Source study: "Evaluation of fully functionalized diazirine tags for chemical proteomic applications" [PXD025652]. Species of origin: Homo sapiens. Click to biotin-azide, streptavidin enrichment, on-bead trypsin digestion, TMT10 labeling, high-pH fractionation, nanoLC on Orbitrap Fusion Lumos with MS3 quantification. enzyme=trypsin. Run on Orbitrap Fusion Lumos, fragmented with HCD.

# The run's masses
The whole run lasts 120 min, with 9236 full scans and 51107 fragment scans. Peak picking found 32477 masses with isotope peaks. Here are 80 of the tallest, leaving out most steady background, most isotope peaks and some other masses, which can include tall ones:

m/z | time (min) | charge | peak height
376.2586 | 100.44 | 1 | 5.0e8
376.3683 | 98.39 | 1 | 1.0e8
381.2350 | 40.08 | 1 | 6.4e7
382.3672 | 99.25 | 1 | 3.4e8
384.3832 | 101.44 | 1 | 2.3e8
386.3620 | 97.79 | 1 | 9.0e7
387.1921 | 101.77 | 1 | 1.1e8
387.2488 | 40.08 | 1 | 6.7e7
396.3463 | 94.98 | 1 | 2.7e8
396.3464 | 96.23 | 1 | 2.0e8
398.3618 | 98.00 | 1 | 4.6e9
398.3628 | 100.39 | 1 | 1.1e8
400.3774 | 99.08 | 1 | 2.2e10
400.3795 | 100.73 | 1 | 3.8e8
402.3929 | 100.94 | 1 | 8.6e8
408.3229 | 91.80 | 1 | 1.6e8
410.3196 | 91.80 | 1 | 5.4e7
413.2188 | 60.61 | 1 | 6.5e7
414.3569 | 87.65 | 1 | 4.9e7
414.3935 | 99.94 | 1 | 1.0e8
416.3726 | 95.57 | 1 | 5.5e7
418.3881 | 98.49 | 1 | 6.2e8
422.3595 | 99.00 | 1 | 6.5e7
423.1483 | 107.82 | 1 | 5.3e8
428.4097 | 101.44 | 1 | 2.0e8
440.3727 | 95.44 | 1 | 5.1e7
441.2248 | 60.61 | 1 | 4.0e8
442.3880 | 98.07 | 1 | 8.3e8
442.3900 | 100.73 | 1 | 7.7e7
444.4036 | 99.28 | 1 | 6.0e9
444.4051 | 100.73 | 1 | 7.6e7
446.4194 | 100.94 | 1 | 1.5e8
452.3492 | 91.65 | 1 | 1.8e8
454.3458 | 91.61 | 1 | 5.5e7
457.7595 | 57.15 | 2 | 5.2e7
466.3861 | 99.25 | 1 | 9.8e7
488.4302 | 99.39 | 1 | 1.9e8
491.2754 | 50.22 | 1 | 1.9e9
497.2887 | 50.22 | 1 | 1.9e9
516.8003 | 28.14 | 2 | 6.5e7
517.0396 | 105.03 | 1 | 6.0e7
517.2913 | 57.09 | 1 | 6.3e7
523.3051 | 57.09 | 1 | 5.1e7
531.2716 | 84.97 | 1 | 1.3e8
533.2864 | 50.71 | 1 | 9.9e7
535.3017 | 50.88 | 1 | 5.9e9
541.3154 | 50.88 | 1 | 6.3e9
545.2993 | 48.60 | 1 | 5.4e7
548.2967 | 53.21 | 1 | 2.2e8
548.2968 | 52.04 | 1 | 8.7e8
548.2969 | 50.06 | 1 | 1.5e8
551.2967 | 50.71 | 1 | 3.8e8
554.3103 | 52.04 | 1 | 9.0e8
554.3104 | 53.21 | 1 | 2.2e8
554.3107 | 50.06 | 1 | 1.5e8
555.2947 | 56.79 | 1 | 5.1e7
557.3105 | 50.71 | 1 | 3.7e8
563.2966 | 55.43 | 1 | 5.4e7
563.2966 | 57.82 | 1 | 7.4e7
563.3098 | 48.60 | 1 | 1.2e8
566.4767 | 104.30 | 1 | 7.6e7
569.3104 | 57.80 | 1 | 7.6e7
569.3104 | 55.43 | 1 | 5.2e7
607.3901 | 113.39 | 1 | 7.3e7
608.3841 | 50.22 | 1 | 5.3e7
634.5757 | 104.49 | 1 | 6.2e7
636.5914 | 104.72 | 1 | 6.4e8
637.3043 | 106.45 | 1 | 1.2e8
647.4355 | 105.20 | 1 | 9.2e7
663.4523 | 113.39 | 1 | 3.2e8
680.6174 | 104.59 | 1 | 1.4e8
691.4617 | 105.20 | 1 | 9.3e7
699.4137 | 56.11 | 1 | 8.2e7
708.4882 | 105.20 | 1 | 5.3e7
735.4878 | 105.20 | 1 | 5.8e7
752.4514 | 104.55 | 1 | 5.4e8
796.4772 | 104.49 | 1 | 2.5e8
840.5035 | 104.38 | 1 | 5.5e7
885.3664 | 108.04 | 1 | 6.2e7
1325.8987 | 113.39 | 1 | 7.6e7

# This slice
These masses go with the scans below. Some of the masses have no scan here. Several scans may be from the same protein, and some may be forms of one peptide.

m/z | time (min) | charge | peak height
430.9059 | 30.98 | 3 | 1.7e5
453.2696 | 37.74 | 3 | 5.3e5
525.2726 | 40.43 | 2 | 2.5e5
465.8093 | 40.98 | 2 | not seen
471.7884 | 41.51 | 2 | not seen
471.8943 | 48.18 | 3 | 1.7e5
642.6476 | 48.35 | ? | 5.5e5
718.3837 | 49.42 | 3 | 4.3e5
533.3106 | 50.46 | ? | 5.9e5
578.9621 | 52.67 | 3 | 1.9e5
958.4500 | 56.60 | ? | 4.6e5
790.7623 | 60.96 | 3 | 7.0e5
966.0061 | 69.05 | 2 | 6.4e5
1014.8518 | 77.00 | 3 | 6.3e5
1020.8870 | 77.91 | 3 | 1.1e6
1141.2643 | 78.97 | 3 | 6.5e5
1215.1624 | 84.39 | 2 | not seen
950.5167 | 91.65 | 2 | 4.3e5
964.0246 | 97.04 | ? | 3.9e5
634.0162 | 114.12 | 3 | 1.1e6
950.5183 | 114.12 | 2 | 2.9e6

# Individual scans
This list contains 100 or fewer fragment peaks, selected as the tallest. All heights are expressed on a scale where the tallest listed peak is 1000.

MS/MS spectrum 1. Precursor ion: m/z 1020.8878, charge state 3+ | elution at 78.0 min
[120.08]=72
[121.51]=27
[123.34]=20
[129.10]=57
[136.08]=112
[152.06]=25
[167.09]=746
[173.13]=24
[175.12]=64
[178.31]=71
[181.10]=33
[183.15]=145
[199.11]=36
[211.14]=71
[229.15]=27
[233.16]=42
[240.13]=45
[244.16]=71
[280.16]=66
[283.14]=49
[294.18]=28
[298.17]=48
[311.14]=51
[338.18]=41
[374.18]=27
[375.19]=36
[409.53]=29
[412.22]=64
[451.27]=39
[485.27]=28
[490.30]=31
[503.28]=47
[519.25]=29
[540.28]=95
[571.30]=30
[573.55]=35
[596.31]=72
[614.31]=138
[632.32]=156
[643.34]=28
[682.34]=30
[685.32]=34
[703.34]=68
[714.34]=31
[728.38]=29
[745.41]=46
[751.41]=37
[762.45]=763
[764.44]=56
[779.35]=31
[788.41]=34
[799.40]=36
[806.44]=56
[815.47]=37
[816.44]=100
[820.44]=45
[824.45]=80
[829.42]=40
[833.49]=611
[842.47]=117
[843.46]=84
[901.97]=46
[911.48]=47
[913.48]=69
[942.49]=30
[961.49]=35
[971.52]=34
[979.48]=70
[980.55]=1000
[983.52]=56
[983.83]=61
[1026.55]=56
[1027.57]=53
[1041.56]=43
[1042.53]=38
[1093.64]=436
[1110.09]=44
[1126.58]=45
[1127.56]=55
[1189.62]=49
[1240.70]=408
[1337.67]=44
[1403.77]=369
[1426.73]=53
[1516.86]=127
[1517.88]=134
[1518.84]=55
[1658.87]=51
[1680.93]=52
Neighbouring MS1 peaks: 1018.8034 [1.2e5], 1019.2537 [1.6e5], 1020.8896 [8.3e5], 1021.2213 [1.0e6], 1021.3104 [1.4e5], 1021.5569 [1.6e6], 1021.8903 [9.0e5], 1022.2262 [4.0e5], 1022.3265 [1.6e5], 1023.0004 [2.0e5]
Identified fragments: 980.55 (y8), 762.45 (y6), 833.49 (y7), 1093.64 (y9), 1240.70 (y10), 1403.77 (y11), 632.32 (b6), 183.15 (int PI-CO), 614.31 (b6-H2O), 1516.86 (y12), 842.47 (b8), 136.08 (imm. Y), 540.28 (int PTVNQ), 824.45 (b8-H2O), 120.08 (imm. F), 211.14 (int PI), 703.34 (int PTVNQY), 280.16 (int TVP-H2O), 175.12 (y1), 412.22 (int PTVN), 311.14 (int YF), 283.14 (int YF-CO), 1189.62 (b21-H2O++), 298.17 (int TVP), 901.97 (b16-H2O++), 820.44 (b15-H2O++), 240.13 (b2-H2O), 1110.09 (y18++), 338.18 (y2), 451.27 (y3), 199.11 (int PT), 375.19 (int SSTV), 181.10 (int PT-H2O), 519.25 (int NQYL)
Peptide candidates:
- EKSSTVPIPTVNQYLYFLFAPTLIYR, good, 90%

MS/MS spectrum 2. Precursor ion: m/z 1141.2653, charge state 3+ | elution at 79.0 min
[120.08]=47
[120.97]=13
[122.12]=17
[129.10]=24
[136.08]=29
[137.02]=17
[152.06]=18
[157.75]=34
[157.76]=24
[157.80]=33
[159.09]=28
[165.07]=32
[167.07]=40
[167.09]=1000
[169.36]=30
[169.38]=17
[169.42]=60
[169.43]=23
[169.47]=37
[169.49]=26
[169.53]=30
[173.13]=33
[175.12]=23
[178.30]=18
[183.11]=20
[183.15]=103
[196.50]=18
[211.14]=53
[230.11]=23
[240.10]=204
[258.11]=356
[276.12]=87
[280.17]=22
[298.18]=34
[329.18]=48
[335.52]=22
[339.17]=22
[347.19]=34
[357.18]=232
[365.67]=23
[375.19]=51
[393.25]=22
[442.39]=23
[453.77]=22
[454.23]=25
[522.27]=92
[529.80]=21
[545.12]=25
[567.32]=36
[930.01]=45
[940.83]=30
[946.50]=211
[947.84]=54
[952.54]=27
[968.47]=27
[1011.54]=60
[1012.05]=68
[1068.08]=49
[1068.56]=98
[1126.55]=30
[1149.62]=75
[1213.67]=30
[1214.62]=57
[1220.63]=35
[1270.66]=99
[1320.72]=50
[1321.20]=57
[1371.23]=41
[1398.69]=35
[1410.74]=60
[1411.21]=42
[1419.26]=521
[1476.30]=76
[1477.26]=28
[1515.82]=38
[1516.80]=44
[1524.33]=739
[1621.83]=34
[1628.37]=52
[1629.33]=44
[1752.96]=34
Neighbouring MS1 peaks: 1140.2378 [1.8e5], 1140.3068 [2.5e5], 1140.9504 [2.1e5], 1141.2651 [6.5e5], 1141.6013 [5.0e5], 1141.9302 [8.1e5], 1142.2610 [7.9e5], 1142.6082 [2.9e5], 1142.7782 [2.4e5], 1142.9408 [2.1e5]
Identified fragments: 1524.33 (y25++), 1419.26 (y23++), 258.11 (b3-H2O), 357.18 (b4-H2O), 183.15 (int PI-CO), 1270.66 (y20++), 522.27 (y4), 276.12 (b3), 1149.62 (y18++), 1410.74 (y23-NH3++), 1011.54 (y16++), 211.14 (int PI), 375.19 (b4), 1068.08 (y17++), 120.08 (imm. F), 930.01 (y15++), 1515.82 (y25-NH3++), 567.32 (b6-H2O), 298.18 (int TVP), 347.19 (a4), 136.08 (imm. Y), 454.23 (b5-H2O), 175.12 (y1), 280.17 (int TVP-H2O)
Peptide candidates:
- SSTVPIPTVNQYLYFLFAPTLIYRDSYPR, good, 90%

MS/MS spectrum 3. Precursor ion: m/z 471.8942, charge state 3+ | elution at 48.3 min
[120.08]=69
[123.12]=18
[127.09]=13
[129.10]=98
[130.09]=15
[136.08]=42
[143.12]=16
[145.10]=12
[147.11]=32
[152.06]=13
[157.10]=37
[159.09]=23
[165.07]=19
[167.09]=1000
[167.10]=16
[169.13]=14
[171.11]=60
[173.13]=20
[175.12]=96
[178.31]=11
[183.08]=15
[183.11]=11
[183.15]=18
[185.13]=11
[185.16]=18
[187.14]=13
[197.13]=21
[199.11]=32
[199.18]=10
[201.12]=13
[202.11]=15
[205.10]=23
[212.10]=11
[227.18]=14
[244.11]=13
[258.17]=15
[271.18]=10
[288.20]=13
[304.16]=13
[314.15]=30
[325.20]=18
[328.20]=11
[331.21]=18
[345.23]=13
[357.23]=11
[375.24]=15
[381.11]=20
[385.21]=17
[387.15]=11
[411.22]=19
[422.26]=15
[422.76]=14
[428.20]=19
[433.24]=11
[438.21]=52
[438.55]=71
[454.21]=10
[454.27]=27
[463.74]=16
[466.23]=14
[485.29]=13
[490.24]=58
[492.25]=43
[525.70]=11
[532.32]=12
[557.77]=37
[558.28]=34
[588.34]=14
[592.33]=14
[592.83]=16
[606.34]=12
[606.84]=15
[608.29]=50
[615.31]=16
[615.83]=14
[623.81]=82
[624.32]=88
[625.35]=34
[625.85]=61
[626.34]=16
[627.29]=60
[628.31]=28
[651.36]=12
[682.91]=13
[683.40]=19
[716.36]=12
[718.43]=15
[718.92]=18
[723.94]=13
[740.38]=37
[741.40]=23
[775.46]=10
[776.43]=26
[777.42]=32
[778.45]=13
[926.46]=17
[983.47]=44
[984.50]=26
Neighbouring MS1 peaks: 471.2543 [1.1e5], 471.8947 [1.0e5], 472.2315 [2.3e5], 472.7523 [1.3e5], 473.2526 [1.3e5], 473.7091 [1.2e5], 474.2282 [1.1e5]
Identified fragments: 175.12 (y1), 438.55 (y10+++ 13C), 171.11 (a2), 627.29 (y4), 490.24 (y3), 438.21 (y10+++), 608.29 (y9++), 983.47 (y7), 492.25 (y7++), 557.77 (y8++), 740.38 (y5), 199.11 (b2), 314.15 (y4++), 159.09 (imm. W), 926.46 (y6), 463.74 (y6++), 466.23 (parent-NH3+++), 304.16 (y2)
Peptide candidates:
- TPTMGWLHWER, firm, 99%

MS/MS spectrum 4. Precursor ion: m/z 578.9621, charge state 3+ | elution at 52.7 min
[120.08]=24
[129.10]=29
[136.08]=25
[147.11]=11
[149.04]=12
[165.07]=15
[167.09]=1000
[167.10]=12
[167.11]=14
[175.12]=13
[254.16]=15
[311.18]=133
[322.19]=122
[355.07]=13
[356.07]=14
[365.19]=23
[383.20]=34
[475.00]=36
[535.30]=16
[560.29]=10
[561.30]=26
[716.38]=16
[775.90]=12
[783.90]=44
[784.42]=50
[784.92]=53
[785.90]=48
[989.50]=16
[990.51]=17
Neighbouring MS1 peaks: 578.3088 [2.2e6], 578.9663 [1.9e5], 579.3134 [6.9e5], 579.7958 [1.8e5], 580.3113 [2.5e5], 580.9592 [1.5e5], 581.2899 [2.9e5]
Identified fragments: 129.10 (y1-H2O), 147.11 (y1)
Peptide candidates:
- TGKTQTSNVTN[Deamidated]KNDPK at M+1, speculative, 15%
- TGKTQTSN[Deamidated]VTNKNDPK at M+1, speculative, 15%
- TGKTQTSNVTNKN[Deamidated]DPK at M+1, speculative, 15%
- other, tentative, 55%

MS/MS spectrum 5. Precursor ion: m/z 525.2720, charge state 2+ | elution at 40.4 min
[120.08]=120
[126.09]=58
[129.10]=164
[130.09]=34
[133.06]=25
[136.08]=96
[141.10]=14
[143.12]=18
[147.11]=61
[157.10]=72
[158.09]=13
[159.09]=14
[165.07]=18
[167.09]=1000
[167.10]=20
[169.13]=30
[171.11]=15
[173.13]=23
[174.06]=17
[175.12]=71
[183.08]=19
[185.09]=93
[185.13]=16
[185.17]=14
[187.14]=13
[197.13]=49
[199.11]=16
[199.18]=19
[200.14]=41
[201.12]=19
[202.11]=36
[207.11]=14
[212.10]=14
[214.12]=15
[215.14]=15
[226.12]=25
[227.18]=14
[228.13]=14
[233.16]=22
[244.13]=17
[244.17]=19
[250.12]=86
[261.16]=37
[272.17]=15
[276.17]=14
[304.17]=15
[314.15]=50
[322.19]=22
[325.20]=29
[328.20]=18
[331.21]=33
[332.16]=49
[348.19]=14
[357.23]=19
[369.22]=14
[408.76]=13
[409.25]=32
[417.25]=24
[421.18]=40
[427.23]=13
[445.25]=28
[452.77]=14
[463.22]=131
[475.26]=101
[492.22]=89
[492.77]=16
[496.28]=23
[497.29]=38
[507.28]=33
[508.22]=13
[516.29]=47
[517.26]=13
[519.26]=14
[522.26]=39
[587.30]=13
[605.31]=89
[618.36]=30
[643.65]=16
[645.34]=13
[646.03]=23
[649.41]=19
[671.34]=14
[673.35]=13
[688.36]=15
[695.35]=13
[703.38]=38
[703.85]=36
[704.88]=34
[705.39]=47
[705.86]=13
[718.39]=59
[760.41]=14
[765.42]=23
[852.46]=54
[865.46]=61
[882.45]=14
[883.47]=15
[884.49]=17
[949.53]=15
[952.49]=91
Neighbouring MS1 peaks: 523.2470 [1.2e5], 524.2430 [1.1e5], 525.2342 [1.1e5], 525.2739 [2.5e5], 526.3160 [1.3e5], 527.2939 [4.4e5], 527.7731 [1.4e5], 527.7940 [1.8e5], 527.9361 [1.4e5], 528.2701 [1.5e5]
Identified fragments: 129.10 (y1-H2O), 120.08 (imm. F), 185.09 (b2), 952.49 (y8), 492.22 (y4), 605.31 (y5), 157.10 (a2), 147.11 (y1), 865.46 (y7), 718.39 (y6), 314.15 (b3-H2O), 332.16 (b3), 421.18 (y3), 261.16 (y2), 130.09 (y1-NH3), 445.25 (b4), 417.25 (a4), 244.13 (y2-NH3), 304.17 (a3), 348.19 (int SFL)
Peptide candidates:
- PSFLIAC[Carbamidomethyl]NK, firm, 99%

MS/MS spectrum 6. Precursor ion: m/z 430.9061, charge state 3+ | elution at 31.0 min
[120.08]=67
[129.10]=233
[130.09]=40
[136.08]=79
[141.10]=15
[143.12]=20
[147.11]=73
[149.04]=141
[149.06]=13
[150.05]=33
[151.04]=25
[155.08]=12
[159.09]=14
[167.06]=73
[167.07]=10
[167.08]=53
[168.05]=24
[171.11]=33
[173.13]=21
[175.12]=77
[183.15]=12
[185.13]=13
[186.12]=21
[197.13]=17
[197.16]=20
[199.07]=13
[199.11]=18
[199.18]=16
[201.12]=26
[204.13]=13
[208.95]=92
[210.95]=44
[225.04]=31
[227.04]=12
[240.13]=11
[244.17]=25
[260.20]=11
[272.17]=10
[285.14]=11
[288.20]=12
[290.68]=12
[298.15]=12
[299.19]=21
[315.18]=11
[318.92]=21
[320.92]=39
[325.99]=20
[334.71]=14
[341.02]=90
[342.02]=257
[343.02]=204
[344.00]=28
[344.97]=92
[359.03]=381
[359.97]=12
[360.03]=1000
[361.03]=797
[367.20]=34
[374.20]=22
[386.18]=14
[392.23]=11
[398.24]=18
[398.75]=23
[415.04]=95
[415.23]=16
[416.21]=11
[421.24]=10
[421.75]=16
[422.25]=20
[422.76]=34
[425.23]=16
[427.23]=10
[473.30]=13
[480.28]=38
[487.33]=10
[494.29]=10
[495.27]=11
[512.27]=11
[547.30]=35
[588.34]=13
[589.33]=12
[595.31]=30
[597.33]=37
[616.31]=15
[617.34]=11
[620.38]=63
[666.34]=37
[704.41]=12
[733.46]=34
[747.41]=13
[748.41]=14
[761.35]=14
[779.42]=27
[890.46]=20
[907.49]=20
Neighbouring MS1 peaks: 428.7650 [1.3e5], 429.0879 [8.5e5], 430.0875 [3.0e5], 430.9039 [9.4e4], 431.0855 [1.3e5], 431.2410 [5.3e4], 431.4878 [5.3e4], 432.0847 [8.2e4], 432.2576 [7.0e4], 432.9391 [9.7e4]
Identified fragments: 129.10 (y1-H2O), 136.08 (imm. Y), 147.11 (y1), 130.09 (y1-NH3), 480.28 (y4), 597.33 (y11++), 666.34 (y6), 367.20 (y3), 171.11 (a2), 595.31 (y5), 779.42 (y7), 907.49 (y8), 890.46 (y8-NH3), 199.11 (b2), 425.23 (parent-NH3+++), 298.15 (y5++)
Peptide candidates:
- PTGKQLADIGYK, good, 90%

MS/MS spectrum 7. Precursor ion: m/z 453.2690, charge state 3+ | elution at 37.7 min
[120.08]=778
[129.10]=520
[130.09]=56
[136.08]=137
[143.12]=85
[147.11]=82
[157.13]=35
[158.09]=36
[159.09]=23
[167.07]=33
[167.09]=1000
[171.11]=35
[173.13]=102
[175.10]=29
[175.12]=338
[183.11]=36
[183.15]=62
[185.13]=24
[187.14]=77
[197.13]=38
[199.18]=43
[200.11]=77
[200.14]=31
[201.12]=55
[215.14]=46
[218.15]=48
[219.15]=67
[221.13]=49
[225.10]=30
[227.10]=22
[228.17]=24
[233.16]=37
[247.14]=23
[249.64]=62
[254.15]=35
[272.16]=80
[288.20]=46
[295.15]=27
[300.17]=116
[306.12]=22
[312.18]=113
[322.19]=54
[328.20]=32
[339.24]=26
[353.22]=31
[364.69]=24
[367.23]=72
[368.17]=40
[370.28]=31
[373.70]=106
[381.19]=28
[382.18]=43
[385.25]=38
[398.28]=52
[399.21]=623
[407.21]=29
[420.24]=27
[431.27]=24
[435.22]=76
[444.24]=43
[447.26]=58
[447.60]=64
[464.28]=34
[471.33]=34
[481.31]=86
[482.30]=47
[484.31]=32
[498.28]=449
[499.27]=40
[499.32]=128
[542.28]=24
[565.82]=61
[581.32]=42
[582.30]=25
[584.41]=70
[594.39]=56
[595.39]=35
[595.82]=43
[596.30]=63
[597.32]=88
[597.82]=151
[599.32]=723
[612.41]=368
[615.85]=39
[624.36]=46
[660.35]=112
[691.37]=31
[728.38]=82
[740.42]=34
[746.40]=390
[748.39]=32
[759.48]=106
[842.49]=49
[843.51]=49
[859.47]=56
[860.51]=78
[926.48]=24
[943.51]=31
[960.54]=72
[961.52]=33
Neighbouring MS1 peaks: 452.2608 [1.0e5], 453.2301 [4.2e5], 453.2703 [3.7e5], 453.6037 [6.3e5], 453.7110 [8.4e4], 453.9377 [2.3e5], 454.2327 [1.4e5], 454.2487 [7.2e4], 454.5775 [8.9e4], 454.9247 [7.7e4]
Identified fragments: 120.08 (imm. F), 599.32 (y5), 399.21 (y3), 498.28 (y4), 746.40 (y6), 612.41 (b6), 175.12 (y1), 499.32 (b5), 300.17 (y5++), 312.18 (y2), 373.70 (y6++), 759.48 (b7), 173.13 (int TV-CO), 481.31 (b5-H2O), 143.12 (int GI-CO), 728.38 (y6-H2O), 272.16 (int GIT), 187.14 (int IT-CO), 200.11 (y3++), 435.22 (int FTVS), 960.54 (y8), 584.41 (a6), 447.60 (parent-NH3+++), 249.64 (y4++), 565.82 (y10++), 447.26 (parent-H2O+++), 594.39 (b6-H2O), 859.47 (y7), 201.12 (int TV), 398.28 (b4), 843.51 (b8-NH3), 215.14 (int IT), 382.18 (y3-NH3), 581.32 (y5-H2O), 385.25 (int GITL), 197.13 (int IT-H2O), 183.11 (int TV-H2O), 158.09 (y1-NH3), 254.15 (int GIT-H2O), 171.11 (int GI), 471.33 (a5), 943.51 (y8-NH3), 370.28 (a4), 225.10 (int SH), 295.15 (y2-NH3), 582.30 (y5-NH3), 364.69 (y6-H2O++), 228.17 (b2)
Peptide candidates:
- KVGITLFTVSHR, firm, 99%

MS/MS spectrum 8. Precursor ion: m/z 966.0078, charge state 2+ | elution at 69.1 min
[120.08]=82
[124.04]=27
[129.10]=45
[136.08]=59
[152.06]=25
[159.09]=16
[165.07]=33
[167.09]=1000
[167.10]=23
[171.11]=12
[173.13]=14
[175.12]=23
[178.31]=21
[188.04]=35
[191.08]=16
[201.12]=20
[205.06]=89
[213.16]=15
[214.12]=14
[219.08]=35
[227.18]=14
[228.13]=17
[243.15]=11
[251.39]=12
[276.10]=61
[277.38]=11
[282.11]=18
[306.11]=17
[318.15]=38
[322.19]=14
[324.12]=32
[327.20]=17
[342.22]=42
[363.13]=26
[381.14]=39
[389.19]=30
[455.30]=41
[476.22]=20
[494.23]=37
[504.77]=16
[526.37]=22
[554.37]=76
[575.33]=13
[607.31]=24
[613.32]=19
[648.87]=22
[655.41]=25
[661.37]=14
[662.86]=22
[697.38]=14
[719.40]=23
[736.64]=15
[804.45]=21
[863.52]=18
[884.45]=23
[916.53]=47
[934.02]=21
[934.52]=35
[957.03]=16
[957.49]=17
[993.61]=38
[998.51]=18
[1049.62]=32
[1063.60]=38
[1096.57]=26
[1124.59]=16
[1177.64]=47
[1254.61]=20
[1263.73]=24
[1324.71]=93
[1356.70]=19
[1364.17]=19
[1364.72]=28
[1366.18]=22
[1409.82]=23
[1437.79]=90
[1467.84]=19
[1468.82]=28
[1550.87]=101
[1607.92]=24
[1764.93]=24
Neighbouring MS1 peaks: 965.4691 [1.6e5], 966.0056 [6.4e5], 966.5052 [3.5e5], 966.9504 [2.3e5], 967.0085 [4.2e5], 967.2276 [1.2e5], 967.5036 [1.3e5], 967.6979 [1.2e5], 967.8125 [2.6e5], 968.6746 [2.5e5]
Identified fragments: 1550.87 (b15), 1324.71 (b13), 1437.79 (b14), 120.08 (imm. F), 554.37 (b5), 276.10 (int GM[Oxidation]A), 1177.64 (b12), 916.53 (b9), 342.22 (b3), 455.30 (b4), 381.14 (y4), 1063.60 (b10), 318.15 (int LGM[Oxidation]), 494.23 (y5), 324.12 (y3), 389.19 (int LGM[Oxidation]A), 363.13 (y4-H2O), 655.41 (b6), 607.31 (y6), 1607.92 (b16), 719.40 (b14++), 662.86 (b13++), 526.37 (a5), 804.45 (b16++), 476.22 (y5-H2O), 327.20 (int NVL), 957.49 (parent-NH3++), 306.11 (y3-H2O), 243.15 (b2)
Peptide candidates:
- KNVLVTGGFFGGFLLGM[Oxidation]AS, firm, 99%

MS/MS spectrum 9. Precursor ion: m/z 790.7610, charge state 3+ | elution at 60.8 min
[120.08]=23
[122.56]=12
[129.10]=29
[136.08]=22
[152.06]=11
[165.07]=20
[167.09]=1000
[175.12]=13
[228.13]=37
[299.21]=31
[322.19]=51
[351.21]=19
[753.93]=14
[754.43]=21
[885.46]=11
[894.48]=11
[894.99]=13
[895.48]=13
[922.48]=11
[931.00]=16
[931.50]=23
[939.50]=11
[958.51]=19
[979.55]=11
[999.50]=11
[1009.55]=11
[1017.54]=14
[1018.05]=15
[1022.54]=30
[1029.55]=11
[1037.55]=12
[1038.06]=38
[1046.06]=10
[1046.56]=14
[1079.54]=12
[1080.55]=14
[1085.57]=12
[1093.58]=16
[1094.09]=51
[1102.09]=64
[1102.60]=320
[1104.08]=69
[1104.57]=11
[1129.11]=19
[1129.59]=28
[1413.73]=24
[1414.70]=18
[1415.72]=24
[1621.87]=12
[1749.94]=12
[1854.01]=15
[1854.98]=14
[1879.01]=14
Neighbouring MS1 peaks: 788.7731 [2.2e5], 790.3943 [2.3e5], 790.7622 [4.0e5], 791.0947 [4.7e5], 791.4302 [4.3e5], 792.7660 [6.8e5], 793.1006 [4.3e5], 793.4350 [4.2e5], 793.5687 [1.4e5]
Identified fragments: 1102.60 (b10), 1104.08 (b20-NH3++), 129.10 (y1-H2O), 1415.72 (b13), 120.08 (imm. F), 1129.11 (y20++), 1093.58 (y19++), 1085.57 (b10-NH3), 999.50 (b18++)
Peptide candidates:
- IAGLC[Carbamidomethyl]NRAVFQANQEN[Deamidated]LPILK, speculative, 20%
- IAGLC[Carbamidomethyl]NRAVFQANQ[Deamidated]ENLPILK, speculative, 15%
- IAGLC[Carbamidomethyl]NRAVFQAN[Deamidated]QENLPILK, speculative, 5%
- IAGLC[Carbamidomethyl]NRAVFQ[Deamidated]ANQENLPILK, speculative, 5%
- other, tentative, 55%
The fragments leave the site open.

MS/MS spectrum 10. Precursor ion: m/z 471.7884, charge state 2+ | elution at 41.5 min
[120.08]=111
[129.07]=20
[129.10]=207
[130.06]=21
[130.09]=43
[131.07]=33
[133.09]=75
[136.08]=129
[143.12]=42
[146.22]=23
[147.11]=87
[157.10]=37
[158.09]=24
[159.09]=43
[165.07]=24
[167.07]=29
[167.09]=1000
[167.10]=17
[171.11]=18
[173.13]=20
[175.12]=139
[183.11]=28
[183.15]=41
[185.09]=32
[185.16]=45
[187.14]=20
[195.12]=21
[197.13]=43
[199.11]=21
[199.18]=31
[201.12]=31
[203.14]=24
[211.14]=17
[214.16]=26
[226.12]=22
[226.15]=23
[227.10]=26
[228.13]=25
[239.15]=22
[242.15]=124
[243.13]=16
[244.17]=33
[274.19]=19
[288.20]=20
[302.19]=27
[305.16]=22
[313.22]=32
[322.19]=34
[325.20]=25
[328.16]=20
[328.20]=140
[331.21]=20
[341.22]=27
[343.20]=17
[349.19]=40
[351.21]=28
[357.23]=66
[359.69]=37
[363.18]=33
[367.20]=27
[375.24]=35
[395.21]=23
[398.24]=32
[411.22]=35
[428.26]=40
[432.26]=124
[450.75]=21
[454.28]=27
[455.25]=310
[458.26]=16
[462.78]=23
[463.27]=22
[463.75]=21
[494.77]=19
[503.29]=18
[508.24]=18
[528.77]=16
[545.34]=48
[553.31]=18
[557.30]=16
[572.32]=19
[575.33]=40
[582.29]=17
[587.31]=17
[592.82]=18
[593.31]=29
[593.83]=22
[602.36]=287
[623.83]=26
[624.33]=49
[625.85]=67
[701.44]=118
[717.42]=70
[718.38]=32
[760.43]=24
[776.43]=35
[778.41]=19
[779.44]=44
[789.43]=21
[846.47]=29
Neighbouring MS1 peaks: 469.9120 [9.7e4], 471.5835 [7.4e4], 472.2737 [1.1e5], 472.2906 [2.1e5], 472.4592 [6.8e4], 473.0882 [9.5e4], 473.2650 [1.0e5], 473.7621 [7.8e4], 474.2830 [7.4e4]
Identified fragments: 602.36 (y6), 175.12 (y1), 432.26 (y4), 242.15 (b3), 701.44 (y7), 357.23 (y3-H2O), 545.34 (y5), 375.24 (y3), 313.22 (a4), 398.24 (b5), 351.21 (y7++), 341.22 (b4), 214.16 (a3), 228.13 (int GIG), 158.09 (y1-NH3), 462.78 (parent-H2O++), 129.07 (b2)
Peptide candidates:
- AGLVGIGLSR, firm, 99%

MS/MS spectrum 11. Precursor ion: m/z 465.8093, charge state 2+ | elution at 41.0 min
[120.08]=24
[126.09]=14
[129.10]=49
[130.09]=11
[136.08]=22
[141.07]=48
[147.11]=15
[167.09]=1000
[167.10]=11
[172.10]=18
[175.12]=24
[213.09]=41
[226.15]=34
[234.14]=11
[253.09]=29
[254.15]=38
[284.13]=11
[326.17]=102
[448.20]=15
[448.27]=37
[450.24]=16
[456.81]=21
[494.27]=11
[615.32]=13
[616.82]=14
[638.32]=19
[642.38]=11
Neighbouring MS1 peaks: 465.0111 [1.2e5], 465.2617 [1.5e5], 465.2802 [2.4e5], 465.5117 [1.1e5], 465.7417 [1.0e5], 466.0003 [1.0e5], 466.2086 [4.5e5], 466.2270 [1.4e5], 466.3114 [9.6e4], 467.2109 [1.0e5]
Identified fragments: -
Peptide candidates: no reliable match

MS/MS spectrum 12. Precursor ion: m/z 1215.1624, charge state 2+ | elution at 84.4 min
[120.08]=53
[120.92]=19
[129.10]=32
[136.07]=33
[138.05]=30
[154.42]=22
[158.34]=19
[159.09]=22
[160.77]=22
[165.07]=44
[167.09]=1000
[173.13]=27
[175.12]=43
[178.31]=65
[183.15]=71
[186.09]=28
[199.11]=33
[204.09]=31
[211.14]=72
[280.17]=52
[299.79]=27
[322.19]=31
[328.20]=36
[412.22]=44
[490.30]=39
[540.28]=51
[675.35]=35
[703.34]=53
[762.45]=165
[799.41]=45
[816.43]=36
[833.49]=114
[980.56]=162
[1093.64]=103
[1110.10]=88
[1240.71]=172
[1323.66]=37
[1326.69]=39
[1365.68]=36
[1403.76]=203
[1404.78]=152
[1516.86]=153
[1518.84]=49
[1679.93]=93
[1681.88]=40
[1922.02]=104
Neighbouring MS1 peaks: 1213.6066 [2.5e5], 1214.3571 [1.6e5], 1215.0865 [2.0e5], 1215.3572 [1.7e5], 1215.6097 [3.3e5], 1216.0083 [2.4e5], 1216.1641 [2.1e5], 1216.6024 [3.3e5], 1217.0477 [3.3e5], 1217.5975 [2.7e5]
Compared with scan 1, this peptide measures about 631.33 Da lighter. Shared peaks include scan 1's y6, y7, y8, y9, y10, y11, y12 and y18++.
Identified fragments: 1403.76 (y11), 1240.71 (y10), 762.45 (y6), 980.56 (y8), 1516.86 (y12), 833.49 (y7), 1922.02 (y15), 1093.64 (y9), 1679.93 (y13), 1110.10 (y18++), 211.14 (b2), 183.15 (a2), 120.08 (imm. F), 703.34 (int PTVNQY), 540.28 (int PTVNQ), 412.22 (int PTVN), 175.12 (y1), 490.30 (b5-H2O), 136.07 (imm. Y), 199.11 (int PT)
Peptide candidates:
- PIPTVNQYLYFLFAPTLIYR, firm, 99%

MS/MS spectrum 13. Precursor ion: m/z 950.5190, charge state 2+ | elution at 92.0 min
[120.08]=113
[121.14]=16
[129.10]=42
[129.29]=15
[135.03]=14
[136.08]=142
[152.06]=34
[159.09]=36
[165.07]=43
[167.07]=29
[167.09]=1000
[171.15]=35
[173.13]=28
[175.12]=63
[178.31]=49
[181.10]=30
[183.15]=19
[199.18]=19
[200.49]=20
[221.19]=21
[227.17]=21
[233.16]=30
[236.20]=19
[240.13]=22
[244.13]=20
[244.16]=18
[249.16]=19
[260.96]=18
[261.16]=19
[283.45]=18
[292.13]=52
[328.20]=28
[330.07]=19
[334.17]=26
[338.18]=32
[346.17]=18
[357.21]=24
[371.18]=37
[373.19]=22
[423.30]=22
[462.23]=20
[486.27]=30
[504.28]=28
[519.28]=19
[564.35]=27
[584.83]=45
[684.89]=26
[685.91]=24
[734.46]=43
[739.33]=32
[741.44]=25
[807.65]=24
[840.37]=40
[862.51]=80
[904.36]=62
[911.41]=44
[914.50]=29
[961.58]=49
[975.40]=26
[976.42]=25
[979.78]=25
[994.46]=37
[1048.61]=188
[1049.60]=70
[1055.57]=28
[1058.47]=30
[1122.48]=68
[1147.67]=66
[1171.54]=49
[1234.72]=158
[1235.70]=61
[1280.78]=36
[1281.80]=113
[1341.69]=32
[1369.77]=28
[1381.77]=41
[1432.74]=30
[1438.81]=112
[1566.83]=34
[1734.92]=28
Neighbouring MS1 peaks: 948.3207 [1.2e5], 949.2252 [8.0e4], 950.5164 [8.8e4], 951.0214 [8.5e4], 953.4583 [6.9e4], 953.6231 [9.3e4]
Identified fragments: 1048.61 (y9), 1234.72 (y11), 136.08 (imm. Y), 120.08 (imm. F), 1438.81 (y13), 862.51 (y7), 1147.67 (y10), 175.12 (y1), 292.13 (int GFS), 961.58 (y8), 734.46 (y6), 1381.77 (y12), 338.18 (y2), 1432.74 (b14-NH3), 564.35 (y4), 334.17 (b3), 462.23 (b4)
Peptide candidates:
- GLYQGFSVSVQGIIIYR, firm, 99%

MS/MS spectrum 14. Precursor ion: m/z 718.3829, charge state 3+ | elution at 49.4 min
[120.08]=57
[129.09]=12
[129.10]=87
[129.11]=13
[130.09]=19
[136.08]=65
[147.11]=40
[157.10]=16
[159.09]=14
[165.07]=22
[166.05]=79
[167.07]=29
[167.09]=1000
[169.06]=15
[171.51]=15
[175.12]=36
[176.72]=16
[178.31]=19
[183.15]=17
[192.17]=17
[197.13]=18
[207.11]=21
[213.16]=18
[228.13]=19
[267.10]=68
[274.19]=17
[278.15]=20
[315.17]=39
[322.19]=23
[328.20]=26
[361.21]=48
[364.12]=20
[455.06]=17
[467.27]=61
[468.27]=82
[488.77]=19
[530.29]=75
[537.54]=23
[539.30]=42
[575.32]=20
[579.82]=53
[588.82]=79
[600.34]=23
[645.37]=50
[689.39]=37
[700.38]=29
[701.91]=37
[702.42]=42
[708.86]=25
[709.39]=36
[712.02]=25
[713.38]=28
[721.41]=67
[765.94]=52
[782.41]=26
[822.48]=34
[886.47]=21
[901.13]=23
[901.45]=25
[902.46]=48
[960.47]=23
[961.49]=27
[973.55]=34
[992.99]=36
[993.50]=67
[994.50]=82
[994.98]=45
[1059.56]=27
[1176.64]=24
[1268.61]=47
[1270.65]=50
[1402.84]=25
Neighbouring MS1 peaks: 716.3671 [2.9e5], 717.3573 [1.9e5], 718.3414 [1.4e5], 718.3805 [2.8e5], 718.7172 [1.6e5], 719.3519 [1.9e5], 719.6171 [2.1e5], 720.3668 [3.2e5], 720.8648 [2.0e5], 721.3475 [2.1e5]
Identified fragments: 588.82 (b11++), 166.05 (y1), 530.29 (b10-H2O++), 267.10 (y2), 721.41 (b6), 579.82 (b11-H2O++), 765.94 (b14++), 645.37 (b12++), 361.21 (b6++), 539.30 (b10++), 701.91 (b13++), 822.48 (b15++), 1059.56 (b10-H2O), 1402.84 (b13), 1176.64 (b11), 960.47 (y8-NH3), 364.12 (y3-NH3), 488.77 (b9++)
Peptide candidates:
- LRSHINPTGTVLLQLENTM[Oxidation], firm, 99%

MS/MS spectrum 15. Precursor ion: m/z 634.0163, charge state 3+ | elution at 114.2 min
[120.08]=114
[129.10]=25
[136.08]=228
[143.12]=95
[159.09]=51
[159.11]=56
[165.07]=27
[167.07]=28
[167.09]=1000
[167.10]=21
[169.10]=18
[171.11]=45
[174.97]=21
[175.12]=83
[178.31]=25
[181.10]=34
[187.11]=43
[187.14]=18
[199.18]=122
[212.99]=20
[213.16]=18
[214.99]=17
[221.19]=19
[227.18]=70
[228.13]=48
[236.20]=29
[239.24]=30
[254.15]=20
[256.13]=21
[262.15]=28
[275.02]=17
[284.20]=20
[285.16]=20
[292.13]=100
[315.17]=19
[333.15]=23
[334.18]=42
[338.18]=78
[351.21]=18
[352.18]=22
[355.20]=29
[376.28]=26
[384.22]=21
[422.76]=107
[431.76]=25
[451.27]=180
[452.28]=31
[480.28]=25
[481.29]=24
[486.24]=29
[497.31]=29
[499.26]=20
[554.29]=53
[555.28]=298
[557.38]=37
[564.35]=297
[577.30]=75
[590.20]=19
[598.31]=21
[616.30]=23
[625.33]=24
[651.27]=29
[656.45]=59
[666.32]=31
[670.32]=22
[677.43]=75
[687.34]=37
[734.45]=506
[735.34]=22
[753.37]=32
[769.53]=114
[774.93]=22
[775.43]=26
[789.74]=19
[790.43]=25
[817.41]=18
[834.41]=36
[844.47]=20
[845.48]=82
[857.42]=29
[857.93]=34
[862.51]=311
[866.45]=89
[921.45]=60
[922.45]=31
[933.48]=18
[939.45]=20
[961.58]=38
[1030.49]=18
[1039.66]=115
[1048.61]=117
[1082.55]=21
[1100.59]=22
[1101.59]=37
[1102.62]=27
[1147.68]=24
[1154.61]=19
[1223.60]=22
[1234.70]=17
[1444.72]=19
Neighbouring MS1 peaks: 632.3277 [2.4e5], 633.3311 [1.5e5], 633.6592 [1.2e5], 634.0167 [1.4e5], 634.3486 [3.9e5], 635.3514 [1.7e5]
The same neutral mass as scan 13, in a different charge state, but 22 min later. Shared peaks include scan 13's y1, y2, y4, y6, y7, y8, y9 and y10.
Identified fragments: 734.45 (y6), 862.51 (y7), 564.35 (y4), 136.08 (imm. Y), 451.27 (y3), 1048.61 (y9), 120.08 (imm. F), 292.13 (int YQ), 143.12 (a2), 175.12 (y1), 845.48 (y7-NH3), 338.18 (y2), 677.43 (y5), 921.45 (b9-H2O), 159.11 (int SV-CO), 228.13 (int VQ), 171.11 (b2), 187.11 (int SV), 334.18 (b3), 961.58 (y8), 834.41 (b8-H2O), 753.37 (b7), 666.32 (b6), 775.43 (y14-NH3++), 431.76 (y7++), 1147.68 (y10), 481.29 (y8++), 333.15 (int QGF), 774.93 (y14-H2O++), 735.34 (b7-H2O), 1223.60 (b12), 285.16 (int VQG), 939.45 (b9), 315.17 (int SVQ), 169.10 (int SV-H2O), 1234.70 (y11)
Peptide candidates:
- GLYQGFSVSVQGIIIYR, firm, 99%
Probably co-isolated: LLGNVLVVVLAR, charge 2, m/z 633.42; its peaks: 227.18 (b2), 284.20 (b3), 497.31 (b5), 557.38 (y5), 656.45 (y6), 769.53 (y7), 1039.66 (y10)

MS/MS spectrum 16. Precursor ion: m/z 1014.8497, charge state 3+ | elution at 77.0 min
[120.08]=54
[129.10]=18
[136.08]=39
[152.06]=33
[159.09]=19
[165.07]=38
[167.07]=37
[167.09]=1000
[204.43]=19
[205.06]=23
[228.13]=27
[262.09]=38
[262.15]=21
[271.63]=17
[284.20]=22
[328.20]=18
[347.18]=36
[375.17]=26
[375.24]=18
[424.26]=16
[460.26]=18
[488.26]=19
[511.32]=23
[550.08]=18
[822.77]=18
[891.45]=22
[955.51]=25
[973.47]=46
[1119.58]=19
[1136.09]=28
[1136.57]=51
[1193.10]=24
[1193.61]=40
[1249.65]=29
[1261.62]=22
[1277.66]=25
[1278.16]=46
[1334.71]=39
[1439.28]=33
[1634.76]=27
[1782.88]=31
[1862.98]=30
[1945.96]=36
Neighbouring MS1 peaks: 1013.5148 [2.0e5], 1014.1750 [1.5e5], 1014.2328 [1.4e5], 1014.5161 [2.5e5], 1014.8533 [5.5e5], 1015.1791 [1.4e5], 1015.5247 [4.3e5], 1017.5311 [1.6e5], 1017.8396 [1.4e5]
Identified fragments: 120.08 (imm. F), 1136.57 (y19++), 973.47 (y16++), 1278.16 (y22++), 1193.61 (y20++ 13C), 136.08 (imm. Y), 1334.71 (y23++), 262.09 (b3), 347.18 (a4), 1782.88 (y15), 1249.65 (y21++), 375.17 (b4), 1193.10 (y20++), 205.06 (b2), 262.15 (y2), 488.26 (b5), 460.26 (a5), 375.24 (y3), 424.26 (b5-CH4SO)
Peptide candidates:
- GM[Oxidation]GILGLINLVYFSEN[Deamidated]YTSEAHQILSR, speculative, 30%
- GM[Oxidation]GILGLINLVYFSENYTSEAHQ[Deamidated]ILSR, speculative, 25%
- GM[Oxidation]GILGLIN[Deamidated]LVYFSENYTSEAHQILSR, speculative, 20%
- other, speculative, 25%
The fragments leave the site open.

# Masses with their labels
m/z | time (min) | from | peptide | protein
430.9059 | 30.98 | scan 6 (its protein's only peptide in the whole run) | PTGKQLADIGYK | COX14 (rests on one peptide)
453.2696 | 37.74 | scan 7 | KVGITLFTVSHR | ABCD3
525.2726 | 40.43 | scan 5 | PSFLIAC[Carbamidomethyl]NK | SRPRB
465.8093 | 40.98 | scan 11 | unknown | -
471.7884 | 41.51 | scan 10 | AGLVGIGLSR | FDFT1
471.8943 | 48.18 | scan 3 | TPTMGWLHWER | GLA
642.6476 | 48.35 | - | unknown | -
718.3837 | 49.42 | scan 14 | LRSHINPTGTVLLQLENTM[Oxidation] | GLA
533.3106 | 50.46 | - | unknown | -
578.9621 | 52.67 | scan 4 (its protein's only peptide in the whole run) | TGKTQTSNVTN[Deamidated]KNDPK at M+1 (only a guess) | RALYL, if the peptide is right (rests on one peptide)
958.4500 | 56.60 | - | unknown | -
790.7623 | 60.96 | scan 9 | IAGLC[Carbamidomethyl]NRAVFQANQEN[Deamidated]LPILK (only a guess) | ATP1A1, if the peptide is right
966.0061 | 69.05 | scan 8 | KNVLVTGGFFGGFLLGM[Oxidation]AS | FUNDC2
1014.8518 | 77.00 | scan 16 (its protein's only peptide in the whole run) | GM[Oxidation]GILGLINLVYFSEN[Deamidated]YTSEAHQILSR (only a guess) | ELMOD2, if the peptide is right (rests on one peptide)
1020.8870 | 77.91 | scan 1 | EKSSTVPIPTVNQYLYFLFAPTLIYR | SOAT1
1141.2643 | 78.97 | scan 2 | SSTVPIPTVNQYLYFLFAPTLIYRDSYPR | SOAT1
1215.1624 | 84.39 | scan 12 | PIPTVNQYLYFLFAPTLIYR | SOAT1
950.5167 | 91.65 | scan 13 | GLYQGFSVSVQGIIIYR | SLC25A6
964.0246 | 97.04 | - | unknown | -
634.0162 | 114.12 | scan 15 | GLYQGFSVSVQGIIIYR | SLC25A6
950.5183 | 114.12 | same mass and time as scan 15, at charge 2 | GLYQGFSVSVQGIIIYR | SLC25A6

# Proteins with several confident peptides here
- Scans 1, 2 and 12: 3 peptides of Sterol O-acyltransferase 1 (SOAT1, P35610). These scans cover residues 284-314 of its 550 residues.
- Scans 3 and 14: 2 peptides of Alpha-galactosidase A (GLA, P06280). These scans cover residues 39-49 and 403-421 of its 429 residues.